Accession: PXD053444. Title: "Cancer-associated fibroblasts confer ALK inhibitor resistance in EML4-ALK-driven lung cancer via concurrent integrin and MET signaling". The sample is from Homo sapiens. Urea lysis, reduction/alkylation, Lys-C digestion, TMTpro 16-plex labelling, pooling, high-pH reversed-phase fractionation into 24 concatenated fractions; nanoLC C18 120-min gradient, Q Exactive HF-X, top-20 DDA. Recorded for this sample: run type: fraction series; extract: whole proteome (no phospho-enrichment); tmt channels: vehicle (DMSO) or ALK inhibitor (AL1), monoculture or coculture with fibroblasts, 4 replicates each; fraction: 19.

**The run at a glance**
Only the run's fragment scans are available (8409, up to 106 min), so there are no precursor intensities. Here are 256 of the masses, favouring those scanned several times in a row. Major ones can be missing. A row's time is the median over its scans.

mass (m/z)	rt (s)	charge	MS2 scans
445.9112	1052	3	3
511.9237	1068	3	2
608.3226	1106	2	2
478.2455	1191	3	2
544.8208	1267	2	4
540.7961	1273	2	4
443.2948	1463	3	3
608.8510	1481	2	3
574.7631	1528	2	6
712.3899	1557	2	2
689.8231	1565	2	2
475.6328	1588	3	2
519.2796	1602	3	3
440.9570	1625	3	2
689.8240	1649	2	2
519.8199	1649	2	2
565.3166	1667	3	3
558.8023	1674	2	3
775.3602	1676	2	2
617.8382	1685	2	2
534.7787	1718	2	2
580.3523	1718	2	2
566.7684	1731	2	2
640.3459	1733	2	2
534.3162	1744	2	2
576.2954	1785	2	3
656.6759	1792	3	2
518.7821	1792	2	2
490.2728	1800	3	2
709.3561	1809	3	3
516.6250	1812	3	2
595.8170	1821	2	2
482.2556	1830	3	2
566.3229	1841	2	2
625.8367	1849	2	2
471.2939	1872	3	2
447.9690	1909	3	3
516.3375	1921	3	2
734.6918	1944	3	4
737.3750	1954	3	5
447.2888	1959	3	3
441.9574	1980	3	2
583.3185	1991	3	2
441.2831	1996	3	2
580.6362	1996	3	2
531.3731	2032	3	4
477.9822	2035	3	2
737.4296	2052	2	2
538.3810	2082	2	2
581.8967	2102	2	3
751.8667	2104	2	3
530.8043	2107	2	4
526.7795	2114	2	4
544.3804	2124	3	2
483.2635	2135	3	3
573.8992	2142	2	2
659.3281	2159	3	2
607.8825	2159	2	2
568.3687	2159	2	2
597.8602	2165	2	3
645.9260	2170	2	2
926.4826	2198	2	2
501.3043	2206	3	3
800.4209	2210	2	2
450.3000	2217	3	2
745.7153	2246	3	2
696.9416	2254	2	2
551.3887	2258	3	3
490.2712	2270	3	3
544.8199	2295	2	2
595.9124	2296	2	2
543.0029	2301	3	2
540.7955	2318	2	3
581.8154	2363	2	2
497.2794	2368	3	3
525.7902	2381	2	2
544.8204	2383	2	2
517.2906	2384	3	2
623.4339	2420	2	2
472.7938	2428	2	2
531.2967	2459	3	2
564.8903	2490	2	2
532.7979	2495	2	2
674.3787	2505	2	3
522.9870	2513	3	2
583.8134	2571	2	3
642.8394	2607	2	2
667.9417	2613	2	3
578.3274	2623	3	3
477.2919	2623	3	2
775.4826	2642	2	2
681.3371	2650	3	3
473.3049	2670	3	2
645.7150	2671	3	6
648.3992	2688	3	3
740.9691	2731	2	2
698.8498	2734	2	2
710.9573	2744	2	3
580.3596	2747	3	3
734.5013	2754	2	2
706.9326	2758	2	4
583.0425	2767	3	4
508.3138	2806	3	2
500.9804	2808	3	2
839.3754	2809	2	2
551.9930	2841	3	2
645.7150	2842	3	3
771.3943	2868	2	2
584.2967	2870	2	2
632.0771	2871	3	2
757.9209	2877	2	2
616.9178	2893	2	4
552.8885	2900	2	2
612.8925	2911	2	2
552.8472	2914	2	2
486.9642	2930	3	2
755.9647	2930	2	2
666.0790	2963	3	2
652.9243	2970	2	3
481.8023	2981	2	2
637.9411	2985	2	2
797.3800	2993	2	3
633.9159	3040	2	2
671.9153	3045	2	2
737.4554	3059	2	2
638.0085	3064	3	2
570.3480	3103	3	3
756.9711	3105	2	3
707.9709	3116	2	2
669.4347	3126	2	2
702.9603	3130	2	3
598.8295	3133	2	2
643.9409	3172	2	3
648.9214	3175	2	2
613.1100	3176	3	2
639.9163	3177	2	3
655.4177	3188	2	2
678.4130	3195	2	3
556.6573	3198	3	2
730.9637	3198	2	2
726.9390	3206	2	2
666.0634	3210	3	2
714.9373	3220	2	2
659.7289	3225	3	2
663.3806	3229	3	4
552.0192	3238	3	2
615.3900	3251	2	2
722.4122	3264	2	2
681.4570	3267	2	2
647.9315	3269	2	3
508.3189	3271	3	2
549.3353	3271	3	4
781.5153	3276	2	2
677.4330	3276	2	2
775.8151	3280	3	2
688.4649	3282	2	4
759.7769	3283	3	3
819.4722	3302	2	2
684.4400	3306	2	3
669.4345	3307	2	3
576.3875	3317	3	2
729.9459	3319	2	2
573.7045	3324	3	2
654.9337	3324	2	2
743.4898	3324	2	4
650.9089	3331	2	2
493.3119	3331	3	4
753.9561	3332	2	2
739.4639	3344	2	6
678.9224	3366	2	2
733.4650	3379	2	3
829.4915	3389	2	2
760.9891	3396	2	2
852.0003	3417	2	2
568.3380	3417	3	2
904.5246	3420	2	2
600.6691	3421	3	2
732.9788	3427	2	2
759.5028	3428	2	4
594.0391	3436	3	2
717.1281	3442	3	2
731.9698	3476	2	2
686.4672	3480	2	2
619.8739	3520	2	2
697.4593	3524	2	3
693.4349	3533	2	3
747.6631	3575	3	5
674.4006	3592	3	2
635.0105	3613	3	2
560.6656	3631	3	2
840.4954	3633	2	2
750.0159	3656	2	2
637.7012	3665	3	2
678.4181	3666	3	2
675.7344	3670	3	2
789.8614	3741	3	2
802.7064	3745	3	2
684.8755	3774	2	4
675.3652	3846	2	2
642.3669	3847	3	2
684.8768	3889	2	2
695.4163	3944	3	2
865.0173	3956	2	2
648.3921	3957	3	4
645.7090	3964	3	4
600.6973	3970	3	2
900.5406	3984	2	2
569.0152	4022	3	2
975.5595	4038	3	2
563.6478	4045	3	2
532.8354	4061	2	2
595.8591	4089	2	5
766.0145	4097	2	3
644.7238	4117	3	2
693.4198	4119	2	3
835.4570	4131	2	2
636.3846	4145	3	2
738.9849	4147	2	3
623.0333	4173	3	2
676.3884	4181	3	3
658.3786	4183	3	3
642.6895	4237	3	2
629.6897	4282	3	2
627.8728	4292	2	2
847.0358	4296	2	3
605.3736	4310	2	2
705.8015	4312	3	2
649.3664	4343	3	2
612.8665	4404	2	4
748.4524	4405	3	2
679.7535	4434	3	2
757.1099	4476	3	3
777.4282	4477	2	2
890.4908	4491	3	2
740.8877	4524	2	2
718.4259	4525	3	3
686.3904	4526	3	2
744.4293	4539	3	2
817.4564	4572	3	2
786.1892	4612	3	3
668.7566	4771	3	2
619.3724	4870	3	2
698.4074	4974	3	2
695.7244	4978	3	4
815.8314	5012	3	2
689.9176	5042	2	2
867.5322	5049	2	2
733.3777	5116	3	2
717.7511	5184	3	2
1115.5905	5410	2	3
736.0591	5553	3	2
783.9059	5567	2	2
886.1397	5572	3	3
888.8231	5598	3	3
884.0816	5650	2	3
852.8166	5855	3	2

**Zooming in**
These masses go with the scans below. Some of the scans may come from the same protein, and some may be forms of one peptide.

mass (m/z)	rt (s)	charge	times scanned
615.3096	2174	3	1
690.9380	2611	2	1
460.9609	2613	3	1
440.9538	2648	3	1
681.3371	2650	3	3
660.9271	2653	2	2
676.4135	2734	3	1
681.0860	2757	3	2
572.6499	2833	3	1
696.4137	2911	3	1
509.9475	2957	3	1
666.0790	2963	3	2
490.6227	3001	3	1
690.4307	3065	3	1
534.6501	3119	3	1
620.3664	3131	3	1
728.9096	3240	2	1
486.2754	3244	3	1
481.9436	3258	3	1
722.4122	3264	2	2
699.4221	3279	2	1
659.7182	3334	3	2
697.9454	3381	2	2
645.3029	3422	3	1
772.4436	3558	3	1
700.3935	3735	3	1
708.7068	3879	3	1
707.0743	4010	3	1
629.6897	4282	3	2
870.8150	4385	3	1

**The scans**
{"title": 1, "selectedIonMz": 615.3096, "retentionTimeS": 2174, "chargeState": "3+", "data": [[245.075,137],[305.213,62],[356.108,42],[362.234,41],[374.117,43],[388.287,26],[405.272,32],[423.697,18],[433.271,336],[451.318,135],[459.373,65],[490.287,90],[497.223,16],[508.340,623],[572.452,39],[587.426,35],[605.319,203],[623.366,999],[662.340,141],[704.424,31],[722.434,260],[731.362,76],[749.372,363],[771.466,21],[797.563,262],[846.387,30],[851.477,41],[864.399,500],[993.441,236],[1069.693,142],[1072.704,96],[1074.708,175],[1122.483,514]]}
Proposed peptide: [TMTpro]-GAGDGSDEEVDGK[TMTpro] 0.99
Fragment assignments: 451.318 y1+, 508.340 y2+, 623.366 y3+, 722.434 y4+, 851.477 y5+, 362.234 b1+, 433.271 b2+, 490.287 b3+, 605.319 b4+, 662.340 b5+, 749.372 b6+, 864.399 b7+, 993.441 b8+, 1122.483 b9+, 704.424 y4-H2O+, 731.362 b6-H2O+, 846.387 b7-H2O+, 405.272 a2+, 245.075 internal-DE, 356.108 internal-DEE-H2O, 374.117 internal-DEE, 305.213 intact tag

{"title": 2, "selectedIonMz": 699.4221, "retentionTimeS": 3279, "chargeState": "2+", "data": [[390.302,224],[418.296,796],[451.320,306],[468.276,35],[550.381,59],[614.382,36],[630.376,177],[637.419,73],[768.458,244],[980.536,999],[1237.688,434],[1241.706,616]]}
Proposed peptide: [TMTpro]-LPDMSVK[TMTpro] 0.90
Fragment assignments: 451.320 y1+, 550.381 y2+, 637.419 y3+, 768.458 y4+, 980.536 y6+, 418.296 b1+, 630.376 b3+, 390.302 a1+

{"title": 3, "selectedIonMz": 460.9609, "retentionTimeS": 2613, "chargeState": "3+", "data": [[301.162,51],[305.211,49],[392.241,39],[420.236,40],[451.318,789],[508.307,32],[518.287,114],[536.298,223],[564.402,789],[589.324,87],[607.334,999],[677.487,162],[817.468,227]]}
Proposed peptide: [TMTpro]-SGSAPILK[TMTpro] 0.99
Fragment assignments: 451.318 y1+, 564.402 y2+, 677.487 y3+, 392.241 b1+, 536.298 b3+, 607.334 b4+, 817.468 b6+, 518.287 b3-H2O+, 589.324 b4-H2O+, 508.307 a3+, 305.211 intact tag

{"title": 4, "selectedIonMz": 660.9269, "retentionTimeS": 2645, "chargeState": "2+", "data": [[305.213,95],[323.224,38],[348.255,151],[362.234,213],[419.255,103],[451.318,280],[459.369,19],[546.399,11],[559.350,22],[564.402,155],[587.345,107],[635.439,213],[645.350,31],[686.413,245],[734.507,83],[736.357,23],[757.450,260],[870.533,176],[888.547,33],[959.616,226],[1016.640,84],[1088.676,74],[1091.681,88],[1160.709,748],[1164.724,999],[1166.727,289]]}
Proposed peptide: [TMTpro]-GPQVALK[TMTpro] 0.99
Fragment assignments: 451.318 y1+, 564.402 y2+, 635.439 y3+, 734.507 y4+, 959.616 y6+, 362.234 b1+, 587.345 b3+, 686.413 b4+, 757.450 b5+, 870.533 b6+, 559.350 a3+, 305.213 intact tag

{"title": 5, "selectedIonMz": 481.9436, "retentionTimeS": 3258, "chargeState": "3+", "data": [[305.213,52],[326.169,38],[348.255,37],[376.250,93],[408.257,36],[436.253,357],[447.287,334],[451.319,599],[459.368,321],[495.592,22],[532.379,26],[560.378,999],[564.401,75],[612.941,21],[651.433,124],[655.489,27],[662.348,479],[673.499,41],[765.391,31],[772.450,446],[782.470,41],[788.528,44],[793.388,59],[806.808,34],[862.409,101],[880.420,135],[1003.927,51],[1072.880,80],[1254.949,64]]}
Proposed peptide: [TMTpro]-MPEMSIK[TMTpro] 0.99
Fragment assignments: 451.319 y1+, 564.401 y2+, 651.433 y3+, 782.470 y4+, 436.253 b1+, 662.348 b3+, 793.388 b4+, 880.420 b5+, 862.409 b5-H2O+, 408.257 a1+, 765.391 a4+, 305.213 intact tag

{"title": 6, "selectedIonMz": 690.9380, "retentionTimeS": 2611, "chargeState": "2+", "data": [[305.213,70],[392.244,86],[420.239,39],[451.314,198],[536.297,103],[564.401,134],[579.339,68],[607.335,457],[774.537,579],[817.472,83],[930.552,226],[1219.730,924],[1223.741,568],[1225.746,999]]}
Same neutral mass as scan 3, in a different charge state and at about the same time. Recurring here: scan 3's b1+, b3+, b4+, b6+, y1+ and y2+.
Proposed peptide: [TMTpro]-SGSAPILK[TMTpro] 0.99
Fragment assignments: 451.314 y1+, 564.401 y2+, 774.537 y4+, 392.244 b1+, 536.297 b3+, 607.335 b4+, 817.472 b6+, 930.552 b7+, 579.339 a4+, 305.213 intact tag

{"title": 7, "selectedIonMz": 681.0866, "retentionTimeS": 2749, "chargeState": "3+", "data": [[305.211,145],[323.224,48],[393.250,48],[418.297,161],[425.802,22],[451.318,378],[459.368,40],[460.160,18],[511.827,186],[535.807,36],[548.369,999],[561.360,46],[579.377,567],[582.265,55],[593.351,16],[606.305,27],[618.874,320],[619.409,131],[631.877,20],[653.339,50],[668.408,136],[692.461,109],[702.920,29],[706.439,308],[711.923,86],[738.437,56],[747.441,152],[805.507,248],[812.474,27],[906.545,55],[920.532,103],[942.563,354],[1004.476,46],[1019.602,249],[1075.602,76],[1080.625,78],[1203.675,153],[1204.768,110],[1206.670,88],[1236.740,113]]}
Proposed peptide: [TMTpro]-IK[TMTpro]GDVDVSAPK[TMTpro] 0.99
Fragment assignments: 451.318 y1+, 548.369 y2+, 619.409 y3+, 706.439 y4+, 805.507 y5+, 920.532 y6+, 1019.602 y7+, 812.474 y10++, 418.297 b1+, 425.802 b2++, 511.827 b4++, 561.360 b5++, 1236.740 b6+, 618.874 b6++, 668.408 b7++, 711.923 b8++, 747.441 b9++, 702.920 b8-H2O++, 738.437 b9-H2O++, 305.211 intact tag

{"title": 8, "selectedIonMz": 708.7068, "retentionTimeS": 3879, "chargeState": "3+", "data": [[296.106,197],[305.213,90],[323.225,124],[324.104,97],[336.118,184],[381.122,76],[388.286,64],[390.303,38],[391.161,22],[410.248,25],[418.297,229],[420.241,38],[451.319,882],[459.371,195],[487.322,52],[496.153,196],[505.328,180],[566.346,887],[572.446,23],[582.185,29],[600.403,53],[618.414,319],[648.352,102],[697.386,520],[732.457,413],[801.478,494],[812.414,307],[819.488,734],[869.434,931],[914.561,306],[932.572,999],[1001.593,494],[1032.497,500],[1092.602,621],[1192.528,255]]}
Proposed peptide: [TMTpro]-ISLNSLC[Carbamidomethyl]YGDMDK[TMTpro] 0.90
Fragment assignments: 451.319 y1+, 566.346 y2+, 697.386 y3+, 812.414 y4+, 869.434 y5+, 1032.497 y6+, 1192.528 y7+, 418.297 b1+, 505.328 b2+, 618.414 b3+, 732.457 b4+, 819.488 b5+, 932.572 b6+, 1092.602 b7+, 487.322 b2-H2O+, 600.403 b3-H2O+, 801.478 b5-H2O+, 914.561 b6-H2O+, 390.303 a1+, 336.118 internal-YGD, 381.122 internal-C[Carbamidomethyl]YG, 305.213 intact tag

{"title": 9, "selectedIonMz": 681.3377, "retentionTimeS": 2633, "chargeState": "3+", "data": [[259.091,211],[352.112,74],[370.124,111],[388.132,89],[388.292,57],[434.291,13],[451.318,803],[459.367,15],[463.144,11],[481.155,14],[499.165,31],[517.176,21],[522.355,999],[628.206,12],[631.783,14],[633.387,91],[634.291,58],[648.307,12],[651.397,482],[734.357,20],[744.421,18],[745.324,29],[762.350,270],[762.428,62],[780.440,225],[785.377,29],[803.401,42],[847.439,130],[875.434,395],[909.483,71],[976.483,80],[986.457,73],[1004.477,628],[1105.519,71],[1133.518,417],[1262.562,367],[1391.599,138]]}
Proposed peptide: NSFREQLEEEEEAK[TMTpro] 0.99
Fragment assignments: 451.318 y1+, 522.355 y2+, 651.397 y3+, 780.440 y4+, 909.483 y5+, 634.291 b5+, 762.350 b6+, 875.434 b7+, 1004.477 b8+, 1133.518 b9+, 1262.562 b10+, 631.783 b10++, 1391.599 b11+, 434.291 y1-NH3+, 633.387 y3-H2O+, 762.428 y4-H2O+, 745.324 b6-NH3+, 986.457 b8-H2O+, 734.357 a6+, 847.439 a7+, 976.483 a8+, 1105.519 a9+, 259.091 internal-EE, 370.124 internal-EEE-H2O, 388.132 internal-EEE, 517.176 internal-EEEE

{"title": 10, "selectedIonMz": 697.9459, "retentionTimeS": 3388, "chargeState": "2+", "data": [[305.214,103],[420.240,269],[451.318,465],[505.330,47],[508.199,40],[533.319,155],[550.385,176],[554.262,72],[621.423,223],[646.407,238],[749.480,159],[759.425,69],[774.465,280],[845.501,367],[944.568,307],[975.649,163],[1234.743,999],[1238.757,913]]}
Proposed peptide: [TMTpro]-DILQAVK[TMTpro] 0.99
Fragment assignments: 451.318 y1+, 550.385 y2+, 621.423 y3+, 749.480 y4+, 975.649 y6+, 420.240 b1+, 533.319 b2+, 646.407 b3+, 774.465 b4+, 845.501 b5+, 944.568 b6+, 505.330 a2+, 305.214 intact tag

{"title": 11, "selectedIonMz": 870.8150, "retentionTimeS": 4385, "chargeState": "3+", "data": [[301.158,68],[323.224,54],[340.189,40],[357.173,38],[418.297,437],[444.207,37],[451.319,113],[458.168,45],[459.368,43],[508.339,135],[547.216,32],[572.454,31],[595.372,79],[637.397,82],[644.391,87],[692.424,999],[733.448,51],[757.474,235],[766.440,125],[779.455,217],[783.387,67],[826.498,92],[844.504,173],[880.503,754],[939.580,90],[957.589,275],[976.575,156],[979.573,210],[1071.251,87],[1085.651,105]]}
Proposed peptide: [TMTpro]-IPEISIQDMTAQVTSPSGK[TMTpro] 0.99
Fragment assignments: 451.319 y1+, 508.339 y2+, 595.372 y3+, 692.424 y4+, 779.455 y5+, 880.503 y6+, 979.573 y7+, 418.297 b1+, 644.391 b3+, 757.474 b4+, 844.504 b5+, 957.589 b6+, 1085.651 b7+, 826.498 b5-H2O+, 939.580 b6-H2O+, 357.173 internal-IQD, 444.207 internal-SIQD

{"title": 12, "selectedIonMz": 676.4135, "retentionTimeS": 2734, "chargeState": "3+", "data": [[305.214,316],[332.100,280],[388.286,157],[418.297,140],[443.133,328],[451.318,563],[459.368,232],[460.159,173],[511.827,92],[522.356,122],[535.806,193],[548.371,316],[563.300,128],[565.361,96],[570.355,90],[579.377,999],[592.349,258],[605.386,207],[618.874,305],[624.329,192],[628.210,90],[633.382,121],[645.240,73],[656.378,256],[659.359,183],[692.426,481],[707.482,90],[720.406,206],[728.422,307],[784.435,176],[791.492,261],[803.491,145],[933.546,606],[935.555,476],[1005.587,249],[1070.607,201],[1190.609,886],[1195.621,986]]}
Proposed peptide: [TMTpro]-LK[TMTpro]GDVDVSGPK[TMTpro] 0.99
Fragment assignments: 451.318 y1+, 548.371 y2+, 605.386 y3+, 692.426 y4+, 791.492 y5+, 1005.587 y7+, 418.297 b1+, 511.827 b4++, 618.874 b6++, 305.214 intact tag

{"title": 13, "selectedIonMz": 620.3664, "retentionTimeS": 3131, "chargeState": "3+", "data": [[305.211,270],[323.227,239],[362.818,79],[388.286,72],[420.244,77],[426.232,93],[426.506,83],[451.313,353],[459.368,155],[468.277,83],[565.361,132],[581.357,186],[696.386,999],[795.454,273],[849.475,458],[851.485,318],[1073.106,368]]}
Proposed peptide: [TMTpro]-YLDVIRETNK[TMTpro] 0.99
Fragment assignments: 451.313 y1+, 565.361 y2+, 468.277 b1+, 581.357 b2+, 696.386 b3+, 795.454 b4+, 305.211 intact tag

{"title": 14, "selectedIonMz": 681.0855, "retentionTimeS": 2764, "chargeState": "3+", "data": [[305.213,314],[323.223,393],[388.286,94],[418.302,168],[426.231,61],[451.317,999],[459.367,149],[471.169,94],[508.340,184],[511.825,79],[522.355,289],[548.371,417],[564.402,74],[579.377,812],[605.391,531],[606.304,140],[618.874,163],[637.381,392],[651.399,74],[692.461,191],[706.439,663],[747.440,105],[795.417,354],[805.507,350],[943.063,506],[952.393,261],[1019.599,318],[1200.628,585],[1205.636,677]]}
Proposed peptide: [TMTpro]-IK[TMTpro]GDVDVTGPK[TMTpro] 0.98
Fragment assignments: 451.317 y1+, 548.371 y2+, 605.391 y3+, 706.439 y4+, 805.507 y5+, 1019.599 y7+, 418.302 b1+, 511.825 b4++, 618.874 b6++, 747.440 b9++, 305.213 intact tag

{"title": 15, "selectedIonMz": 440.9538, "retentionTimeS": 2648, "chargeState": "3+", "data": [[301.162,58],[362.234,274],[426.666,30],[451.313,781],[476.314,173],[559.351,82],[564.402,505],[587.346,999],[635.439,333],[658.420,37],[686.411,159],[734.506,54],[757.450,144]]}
Same neutral mass as scan 4, at another charge and at about the same time. Recurring here: scan 4's b1+, b3+, b4+, b5+, y1+, y2+, y3+ and y4+.
Proposed peptide: [TMTpro]-GPQVALK[TMTpro] 0.99
Fragment assignments: 451.313 y1+, 564.402 y2+, 635.439 y3+, 734.506 y4+, 362.234 b1+, 587.346 b3+, 686.411 b4+, 757.450 b5+, 559.351 a3+, 658.420 a4+

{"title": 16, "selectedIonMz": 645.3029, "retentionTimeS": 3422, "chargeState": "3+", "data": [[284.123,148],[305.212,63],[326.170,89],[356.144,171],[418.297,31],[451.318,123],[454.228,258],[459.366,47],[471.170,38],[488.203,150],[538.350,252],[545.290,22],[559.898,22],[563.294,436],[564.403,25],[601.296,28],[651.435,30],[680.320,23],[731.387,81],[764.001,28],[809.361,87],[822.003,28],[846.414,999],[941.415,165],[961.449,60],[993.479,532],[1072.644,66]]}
Proposed peptide: [TMTpro]-EEPADFPVEQPEEN 0.90
Fragment assignments: 488.203 y4+, 941.415 y8+, 563.294 b2+, 731.387 b4+, 846.414 b5+, 993.479 b6+, 471.170 y4-NH3+, 545.290 b2-H2O+, 284.123 internal-PAD, 326.170 internal-PVE, 356.144 internal-PEE, 454.228 internal-PVEQ, 680.320 internal-PVEQPE, 305.212 intact tag

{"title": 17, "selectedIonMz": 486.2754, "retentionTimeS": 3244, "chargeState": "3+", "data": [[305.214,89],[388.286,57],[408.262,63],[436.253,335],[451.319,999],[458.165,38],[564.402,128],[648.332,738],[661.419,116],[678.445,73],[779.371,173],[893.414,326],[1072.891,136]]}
Proposed peptide: [TMTpro]-MPDMNIK[TMTpro] 0.99
Fragment assignments: 451.319 y1+, 564.402 y2+, 678.445 y3+, 436.253 b1+, 648.332 b3+, 779.371 b4+, 893.414 b5+, 661.419 y3-NH3+, 408.262 a1+, 305.214 intact tag

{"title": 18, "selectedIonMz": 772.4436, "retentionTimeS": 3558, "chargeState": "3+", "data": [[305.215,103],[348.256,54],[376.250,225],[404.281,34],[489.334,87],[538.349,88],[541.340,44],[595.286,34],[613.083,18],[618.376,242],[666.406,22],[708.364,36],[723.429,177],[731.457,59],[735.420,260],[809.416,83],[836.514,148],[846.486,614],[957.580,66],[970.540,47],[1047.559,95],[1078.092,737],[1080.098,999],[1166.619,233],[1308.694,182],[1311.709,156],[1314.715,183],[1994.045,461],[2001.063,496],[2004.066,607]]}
Proposed peptide: [TMTpro]-ALELDSNLYRIGQSK[TMTpro] 0.99
Fragment assignments: 538.349 y2+, 666.406 y3+, 723.429 y4+, 836.514 y5+, 735.420 y10++, 970.540 y14++, 376.250 b1+, 489.334 b2+, 618.376 b3+, 731.457 b4+, 846.486 b5+, 1047.559 b7+, 348.256 a1+, 305.215 intact tag

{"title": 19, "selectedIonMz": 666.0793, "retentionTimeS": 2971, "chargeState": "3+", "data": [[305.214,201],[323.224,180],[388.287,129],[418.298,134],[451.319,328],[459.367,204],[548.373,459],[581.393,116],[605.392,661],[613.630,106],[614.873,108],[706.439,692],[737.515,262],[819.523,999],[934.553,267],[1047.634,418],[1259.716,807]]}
Proposed peptide: [TMTpro]-K[TMTpro]PDIDITGPK[TMTpro] 0.99
Fragment assignments: 451.319 y1+, 548.373 y2+, 605.392 y3+, 706.439 y4+, 819.523 y5+, 934.553 y6+, 1047.634 y7+, 1259.716 y9+, 737.515 b1+, 305.214 intact tag

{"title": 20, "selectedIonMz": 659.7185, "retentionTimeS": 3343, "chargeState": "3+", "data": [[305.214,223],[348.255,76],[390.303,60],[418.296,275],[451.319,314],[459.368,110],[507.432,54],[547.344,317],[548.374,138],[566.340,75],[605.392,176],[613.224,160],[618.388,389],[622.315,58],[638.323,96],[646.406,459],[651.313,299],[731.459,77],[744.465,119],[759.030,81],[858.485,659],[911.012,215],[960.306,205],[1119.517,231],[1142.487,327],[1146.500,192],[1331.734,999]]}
Proposed peptide: [TMTpro]-LEVPDMNIRGPK[TMTpro] 0.99
Fragment assignments: 451.319 y1+, 548.374 y2+, 605.392 y3+, 1331.734 y9+, 418.296 b1+, 547.344 b2+, 646.406 b3+, 858.485 b5+, 744.465 y4-NH3+, 390.303 a1+, 305.214 intact tag

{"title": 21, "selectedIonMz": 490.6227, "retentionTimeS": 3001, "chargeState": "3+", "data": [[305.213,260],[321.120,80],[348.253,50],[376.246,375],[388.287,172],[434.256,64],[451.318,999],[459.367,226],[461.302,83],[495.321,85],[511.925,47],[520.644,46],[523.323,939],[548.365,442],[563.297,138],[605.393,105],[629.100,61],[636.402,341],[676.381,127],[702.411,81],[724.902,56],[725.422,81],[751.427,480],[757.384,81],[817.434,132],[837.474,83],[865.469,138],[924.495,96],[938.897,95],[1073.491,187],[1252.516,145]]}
Proposed peptide: [TMTpro]-AFLDNGPK[TMTpro] 0.99
Fragment assignments: 451.318 y1+, 548.365 y2+, 605.393 y3+, 376.246 b1+, 523.323 b2+, 636.402 b3+, 751.427 b4+, 865.469 b5+, 702.411 y4-NH3+, 817.434 y5-NH3+, 348.253 a1+, 495.321 a2+, 837.474 a5+, 305.213 intact tag

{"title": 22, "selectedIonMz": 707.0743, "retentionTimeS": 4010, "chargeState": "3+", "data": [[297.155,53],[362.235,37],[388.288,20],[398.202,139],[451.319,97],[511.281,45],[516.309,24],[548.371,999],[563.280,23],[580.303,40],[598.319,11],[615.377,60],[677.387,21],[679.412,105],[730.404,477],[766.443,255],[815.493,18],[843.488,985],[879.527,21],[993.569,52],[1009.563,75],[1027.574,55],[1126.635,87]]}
Proposed peptide: [TMTpro]-GPGVDLPSVNLSMPK[TMTpro] 0.99
Fragment assignments: 451.319 y1+, 548.371 y2+, 679.412 y3+, 766.443 y4+, 879.527 y5+, 993.569 y6+, 362.235 b1+, 516.309 b3+, 615.377 b4+, 730.404 b5+, 843.488 b6+, 1027.574 b8+, 1126.635 b9+, 1009.563 b8-H2O+, 815.493 a6+, 398.202 internal-PSVN, 598.319 internal-PSVNLS

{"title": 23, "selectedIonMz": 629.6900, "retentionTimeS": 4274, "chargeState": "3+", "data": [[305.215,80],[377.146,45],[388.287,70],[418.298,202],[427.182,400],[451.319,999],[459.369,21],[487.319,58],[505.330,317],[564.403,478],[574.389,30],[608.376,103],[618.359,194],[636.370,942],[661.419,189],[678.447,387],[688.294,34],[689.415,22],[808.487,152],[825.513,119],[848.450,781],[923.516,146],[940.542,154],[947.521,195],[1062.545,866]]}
Proposed peptide: [TMTpro]-ISMPDVDFNLK[TMTpro] 0.99
Fragment assignments: 451.319 y1+, 564.403 y2+, 678.447 y3+, 825.513 y4+, 940.542 y5+, 418.298 b1+, 505.330 b2+, 636.370 b3+, 848.450 b5+, 947.521 b6+, 1062.545 b7+, 661.419 y3-NH3+, 808.487 y4-NH3+, 923.516 y5-NH3+, 487.319 b2-H2O+, 618.359 b3-H2O+, 608.376 a3+, 377.146 internal-DFN, 427.182 internal-PDVD, 688.294 internal-PDVDFN, 305.215 intact tag

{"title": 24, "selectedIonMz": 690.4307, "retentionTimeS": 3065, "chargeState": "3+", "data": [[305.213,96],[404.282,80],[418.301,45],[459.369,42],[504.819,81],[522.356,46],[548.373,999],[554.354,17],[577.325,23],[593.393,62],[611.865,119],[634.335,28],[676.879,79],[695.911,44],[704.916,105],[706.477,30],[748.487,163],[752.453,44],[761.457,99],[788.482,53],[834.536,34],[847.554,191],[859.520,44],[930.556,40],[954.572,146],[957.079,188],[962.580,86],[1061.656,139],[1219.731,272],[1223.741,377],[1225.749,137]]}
Proposed peptide: [TMTpro]-VK[TMTpro]GDVDVSLPK[TMTpro] 0.99
Fragment assignments: 548.373 y2+, 748.487 y4+, 847.554 y5+, 962.580 y6+, 1061.656 y7+, 404.282 b1+, 504.819 b4++, 554.354 b5++, 611.865 b6++, 704.916 b8++, 761.457 b9++, 695.911 b8-H2O++, 752.453 b9-H2O++, 305.213 intact tag
Probably co-isolated: [TMTpro]-LEQLAAK[TMTpro] (2+), giving 522.356 y2+, 593.393 y3+, 706.477 y4+, 788.482 b4+, 834.536 y5+, 859.520 b5+, 930.556 b6+

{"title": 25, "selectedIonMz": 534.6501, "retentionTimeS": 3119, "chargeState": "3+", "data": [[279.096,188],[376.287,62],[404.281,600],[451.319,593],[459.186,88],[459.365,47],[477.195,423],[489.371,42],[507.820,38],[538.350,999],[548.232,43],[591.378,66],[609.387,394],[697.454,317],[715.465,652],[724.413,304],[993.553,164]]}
Proposed peptide: [TMTpro]-VLPTYDASK[TMTpro] 0.99
Fragment assignments: 451.319 y1+, 538.350 y2+, 609.387 y3+, 724.413 y4+, 404.281 b1+, 715.465 b4+, 993.553 b6+, 591.378 y3-H2O+, 697.454 b4-H2O+, 376.287 a1+, 489.371 a2+, 279.096 internal-YD, 477.195 internal-PTYD, 548.232 internal-PTYDA

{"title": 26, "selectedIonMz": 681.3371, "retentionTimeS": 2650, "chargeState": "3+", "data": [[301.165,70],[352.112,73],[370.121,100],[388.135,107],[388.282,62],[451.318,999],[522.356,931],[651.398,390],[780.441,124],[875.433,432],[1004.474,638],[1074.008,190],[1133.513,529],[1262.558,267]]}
The same precursor as scan 9 and at about the same time. The peaks in common include scan 9's b7+, b8+, b9+, b10+, y1+, y2+, y3+ and y4+.
Proposed peptide: NSFREQLEEEEEAK[TMTpro] 0.99
Fragment assignments: 451.318 y1+, 522.356 y2+, 651.398 y3+, 780.441 y4+, 875.433 b7+, 1004.474 b8+, 1133.513 b9+, 1262.558 b10+, 370.121 internal-EEE-H2O, 388.135 internal-EEE

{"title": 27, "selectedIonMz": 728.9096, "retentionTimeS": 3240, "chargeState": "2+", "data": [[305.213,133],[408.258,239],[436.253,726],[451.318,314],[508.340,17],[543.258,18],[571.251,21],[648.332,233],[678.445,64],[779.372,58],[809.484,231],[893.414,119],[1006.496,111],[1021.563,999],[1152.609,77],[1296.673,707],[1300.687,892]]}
The same neutral mass as scan 17, in a different charge state and at about the same time. Shared peaks include scan 17's b1+, b3+, b4+, b5+, y1+ and y3+.
Proposed peptide: [TMTpro]-MPDMNIK[TMTpro] 0.99
Fragment assignments: 451.318 y1+, 678.445 y3+, 809.484 y4+, 1021.563 y6+, 436.253 b1+, 648.332 b3+, 779.372 b4+, 893.414 b5+, 1006.496 b6+, 408.258 a1+, 571.251 internal-PDMNI, 305.213 intact tag

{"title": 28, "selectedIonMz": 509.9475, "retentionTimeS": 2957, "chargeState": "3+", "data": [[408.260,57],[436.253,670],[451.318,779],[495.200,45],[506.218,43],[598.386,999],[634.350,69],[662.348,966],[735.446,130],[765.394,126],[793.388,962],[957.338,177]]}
Proposed peptide: [TMTpro]-MPEMHFK[TMTpro] 0.99
Fragment assignments: 451.318 y1+, 598.386 y2+, 735.446 y3+, 436.253 b1+, 662.348 b3+, 793.388 b4+, 408.260 a1+, 634.350 a3+, 765.394 a4+, 495.200 internal-PEMH

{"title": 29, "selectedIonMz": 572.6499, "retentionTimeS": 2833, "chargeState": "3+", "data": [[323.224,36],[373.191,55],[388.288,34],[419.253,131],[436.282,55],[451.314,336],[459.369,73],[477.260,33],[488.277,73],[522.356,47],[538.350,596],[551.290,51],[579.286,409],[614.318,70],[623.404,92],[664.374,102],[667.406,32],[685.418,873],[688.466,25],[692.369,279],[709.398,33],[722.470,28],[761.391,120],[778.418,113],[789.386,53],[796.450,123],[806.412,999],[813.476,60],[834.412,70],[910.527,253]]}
Proposed peptide: [TMTpro]-NC[Carbamidomethyl]LNPQFSK[TMTpro] 0.99
Fragment assignments: 451.314 y1+, 538.350 y2+, 685.418 y3+, 813.476 y4+, 910.527 y5+, 419.253 b1+, 579.286 b2+, 692.369 b3+, 806.412 b4+, 667.406 y3-H2O+, 796.450 y4-NH3+, 789.386 b4-NH3+, 551.290 a2+, 664.374 a3+, 778.418 a4+

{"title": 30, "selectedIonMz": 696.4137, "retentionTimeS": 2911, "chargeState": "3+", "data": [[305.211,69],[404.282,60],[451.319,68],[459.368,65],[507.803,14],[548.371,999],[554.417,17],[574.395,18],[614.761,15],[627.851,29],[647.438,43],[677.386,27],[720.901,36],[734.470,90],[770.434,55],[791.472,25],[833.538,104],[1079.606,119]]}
Proposed peptide: [TMTpro]-VK[TMTpro]GDMDVSVPK[TMTpro] 0.99
Fragment assignments: 451.319 y1+, 548.371 y2+, 647.438 y3+, 734.470 y4+, 833.538 y5+, 1079.606 y7+, 404.282 b1+, 627.851 b6++, 677.386 b7++, 720.901 b8++, 770.434 b9++, 305.211 intact tag

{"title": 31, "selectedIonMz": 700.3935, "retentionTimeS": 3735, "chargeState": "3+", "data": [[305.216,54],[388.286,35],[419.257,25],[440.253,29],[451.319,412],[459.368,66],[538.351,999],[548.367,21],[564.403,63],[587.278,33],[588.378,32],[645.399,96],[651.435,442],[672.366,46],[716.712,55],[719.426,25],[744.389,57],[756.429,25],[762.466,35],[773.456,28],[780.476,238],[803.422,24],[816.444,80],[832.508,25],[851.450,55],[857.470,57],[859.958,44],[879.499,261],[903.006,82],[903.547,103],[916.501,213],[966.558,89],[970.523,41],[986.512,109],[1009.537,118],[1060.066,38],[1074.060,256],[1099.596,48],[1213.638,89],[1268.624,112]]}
Proposed peptide: [TMTpro]-FYELELNIQGHK[TMTpro] 0.99
Fragment assignments: 451.319 y1+, 588.378 y2+, 645.399 y3+, 773.456 y4+, 744.389 b3+, 857.470 b4+, 986.512 b5+, 1099.596 b6+, 1213.638 b7+, 756.429 y4-NH3+, 305.216 intact tag

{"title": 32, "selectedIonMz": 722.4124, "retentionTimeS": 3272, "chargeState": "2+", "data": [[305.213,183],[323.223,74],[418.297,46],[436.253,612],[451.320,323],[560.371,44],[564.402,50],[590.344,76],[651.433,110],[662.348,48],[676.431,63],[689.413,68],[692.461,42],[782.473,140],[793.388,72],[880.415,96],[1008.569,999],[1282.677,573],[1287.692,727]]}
The same neutral mass as scan 5, at another charge and at about the same time. Recurring here: scan 5's b1+, b3+, b4+, b5+, y1+, y2+, y3+ and y4+.
Proposed peptide: [TMTpro]-MPEMSIK[TMTpro] 0.99
Fragment assignments: 451.320 y1+, 564.402 y2+, 651.433 y3+, 782.473 y4+, 1008.569 y6+, 436.253 b1+, 662.348 b3+, 793.388 b4+, 880.415 b5+, 305.213 intact tag

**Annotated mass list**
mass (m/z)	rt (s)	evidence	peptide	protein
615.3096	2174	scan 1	[TMTpro]-GAGDGSDEEVDGK[TMTpro]	MYH9
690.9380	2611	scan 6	[TMTpro]-SGSAPILK[TMTpro]	NIBAN2
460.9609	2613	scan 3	[TMTpro]-SGSAPILK[TMTpro]	NIBAN2
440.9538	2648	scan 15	[TMTpro]-GPQVALK[TMTpro]	AHNAK
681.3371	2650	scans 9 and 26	NSFREQLEEEEEAK[TMTpro]	MYH9
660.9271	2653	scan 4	[TMTpro]-GPQVALK[TMTpro]	AHNAK
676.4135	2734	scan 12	[TMTpro]-LK[TMTpro]GDVDVSGPK[TMTpro]	AHNAK
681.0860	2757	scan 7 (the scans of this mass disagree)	[TMTpro]-IK[TMTpro]GDVDVSAPK[TMTpro]	AHNAK
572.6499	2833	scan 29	[TMTpro]-NC[Carbamidomethyl]LNPQFSK[TMTpro]	CPNE3
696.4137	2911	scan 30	[TMTpro]-VK[TMTpro]GDMDVSVPK[TMTpro]	AHNAK
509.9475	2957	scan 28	[TMTpro]-MPEMHFK[TMTpro]	AHNAK
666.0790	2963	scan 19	[TMTpro]-K[TMTpro]PDIDITGPK[TMTpro]	AHNAK
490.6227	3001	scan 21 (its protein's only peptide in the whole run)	[TMTpro]-AFLDNGPK[TMTpro]	EIF4G2 (rests on one peptide)
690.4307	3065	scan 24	[TMTpro]-VK[TMTpro]GDVDVSLPK[TMTpro]	AHNAK
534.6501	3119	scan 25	[TMTpro]-VLPTYDASK[TMTpro]	FLNB
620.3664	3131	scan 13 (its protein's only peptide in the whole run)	[TMTpro]-YLDVIRETNK[TMTpro]	MTM1 (rests on one peptide)
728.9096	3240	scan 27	[TMTpro]-MPDMNIK[TMTpro]	AHNAK
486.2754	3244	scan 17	[TMTpro]-MPDMNIK[TMTpro]	AHNAK
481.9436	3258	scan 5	[TMTpro]-MPEMSIK[TMTpro]	AHNAK
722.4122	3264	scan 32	[TMTpro]-MPEMSIK[TMTpro]	AHNAK
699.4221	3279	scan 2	[TMTpro]-LPDMSVK[TMTpro]	AHNAK
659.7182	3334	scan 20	[TMTpro]-LEVPDMNIRGPK[TMTpro]	AHNAK
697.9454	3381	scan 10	[TMTpro]-DILQAVK[TMTpro]	NIBAN2
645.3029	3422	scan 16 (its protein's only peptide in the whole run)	[TMTpro]-EEPADFPVEQPEEN	ZNF326 (rests on one peptide)
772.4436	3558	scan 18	[TMTpro]-ALELDSNLYRIGQSK[TMTpro]	MYH9
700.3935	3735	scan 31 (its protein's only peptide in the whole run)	[TMTpro]-FYELELNIQGHK[TMTpro]	USP48 (rests on one peptide)
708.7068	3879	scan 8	[TMTpro]-ISLNSLC[Carbamidomethyl]YGDMDK[TMTpro]	CPNE3
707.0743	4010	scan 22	[TMTpro]-GPGVDLPSVNLSMPK[TMTpro]	AHNAK
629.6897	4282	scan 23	[TMTpro]-ISMPDVDFNLK[TMTpro]	AHNAK
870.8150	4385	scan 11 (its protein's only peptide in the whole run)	[TMTpro]-IPEISIQDMTAQVTSPSGK[TMTpro]	FLNA (rests on one peptide)

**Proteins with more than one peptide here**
- Scans 1, 9, 18 and 26: 3 peptides of Myosin-9 (MYH9, P35579). These scans cover residues 746-760, 1339-1352 and 1938-1950 of its 1960 residues.
- Scans 2, 4, 5, 7, 12, 14, 15, 17, 19, 20, 22, 23, 24, 27, 28, 30 and 32: 14 peptides of Neuroblast differentiation-associated protein AHNAK (AHNAK, Q09666). These scans cover residues 531-537, 687-693, 1185-1191, 1441-1447, 1667-1677, 2131-2141, 2312-2322, 2326-2336, 2482-2493, 2849-2859, 3307-3317, 3375-3384, 3533-3539 and 5282-5296 of its 5890 residues.
- Scans 3, 6 and 10: 2 peptides of Protein Niban 2 (NIBAN2, Q96TA1). These scans cover residues 146-153 and 548-554 of its 746 residues.
- Scans 8 and 29: 2 peptides of Copine-3 (CPNE3, O75131). These scans cover residues 53-61 and 196-208 of its 537 residues.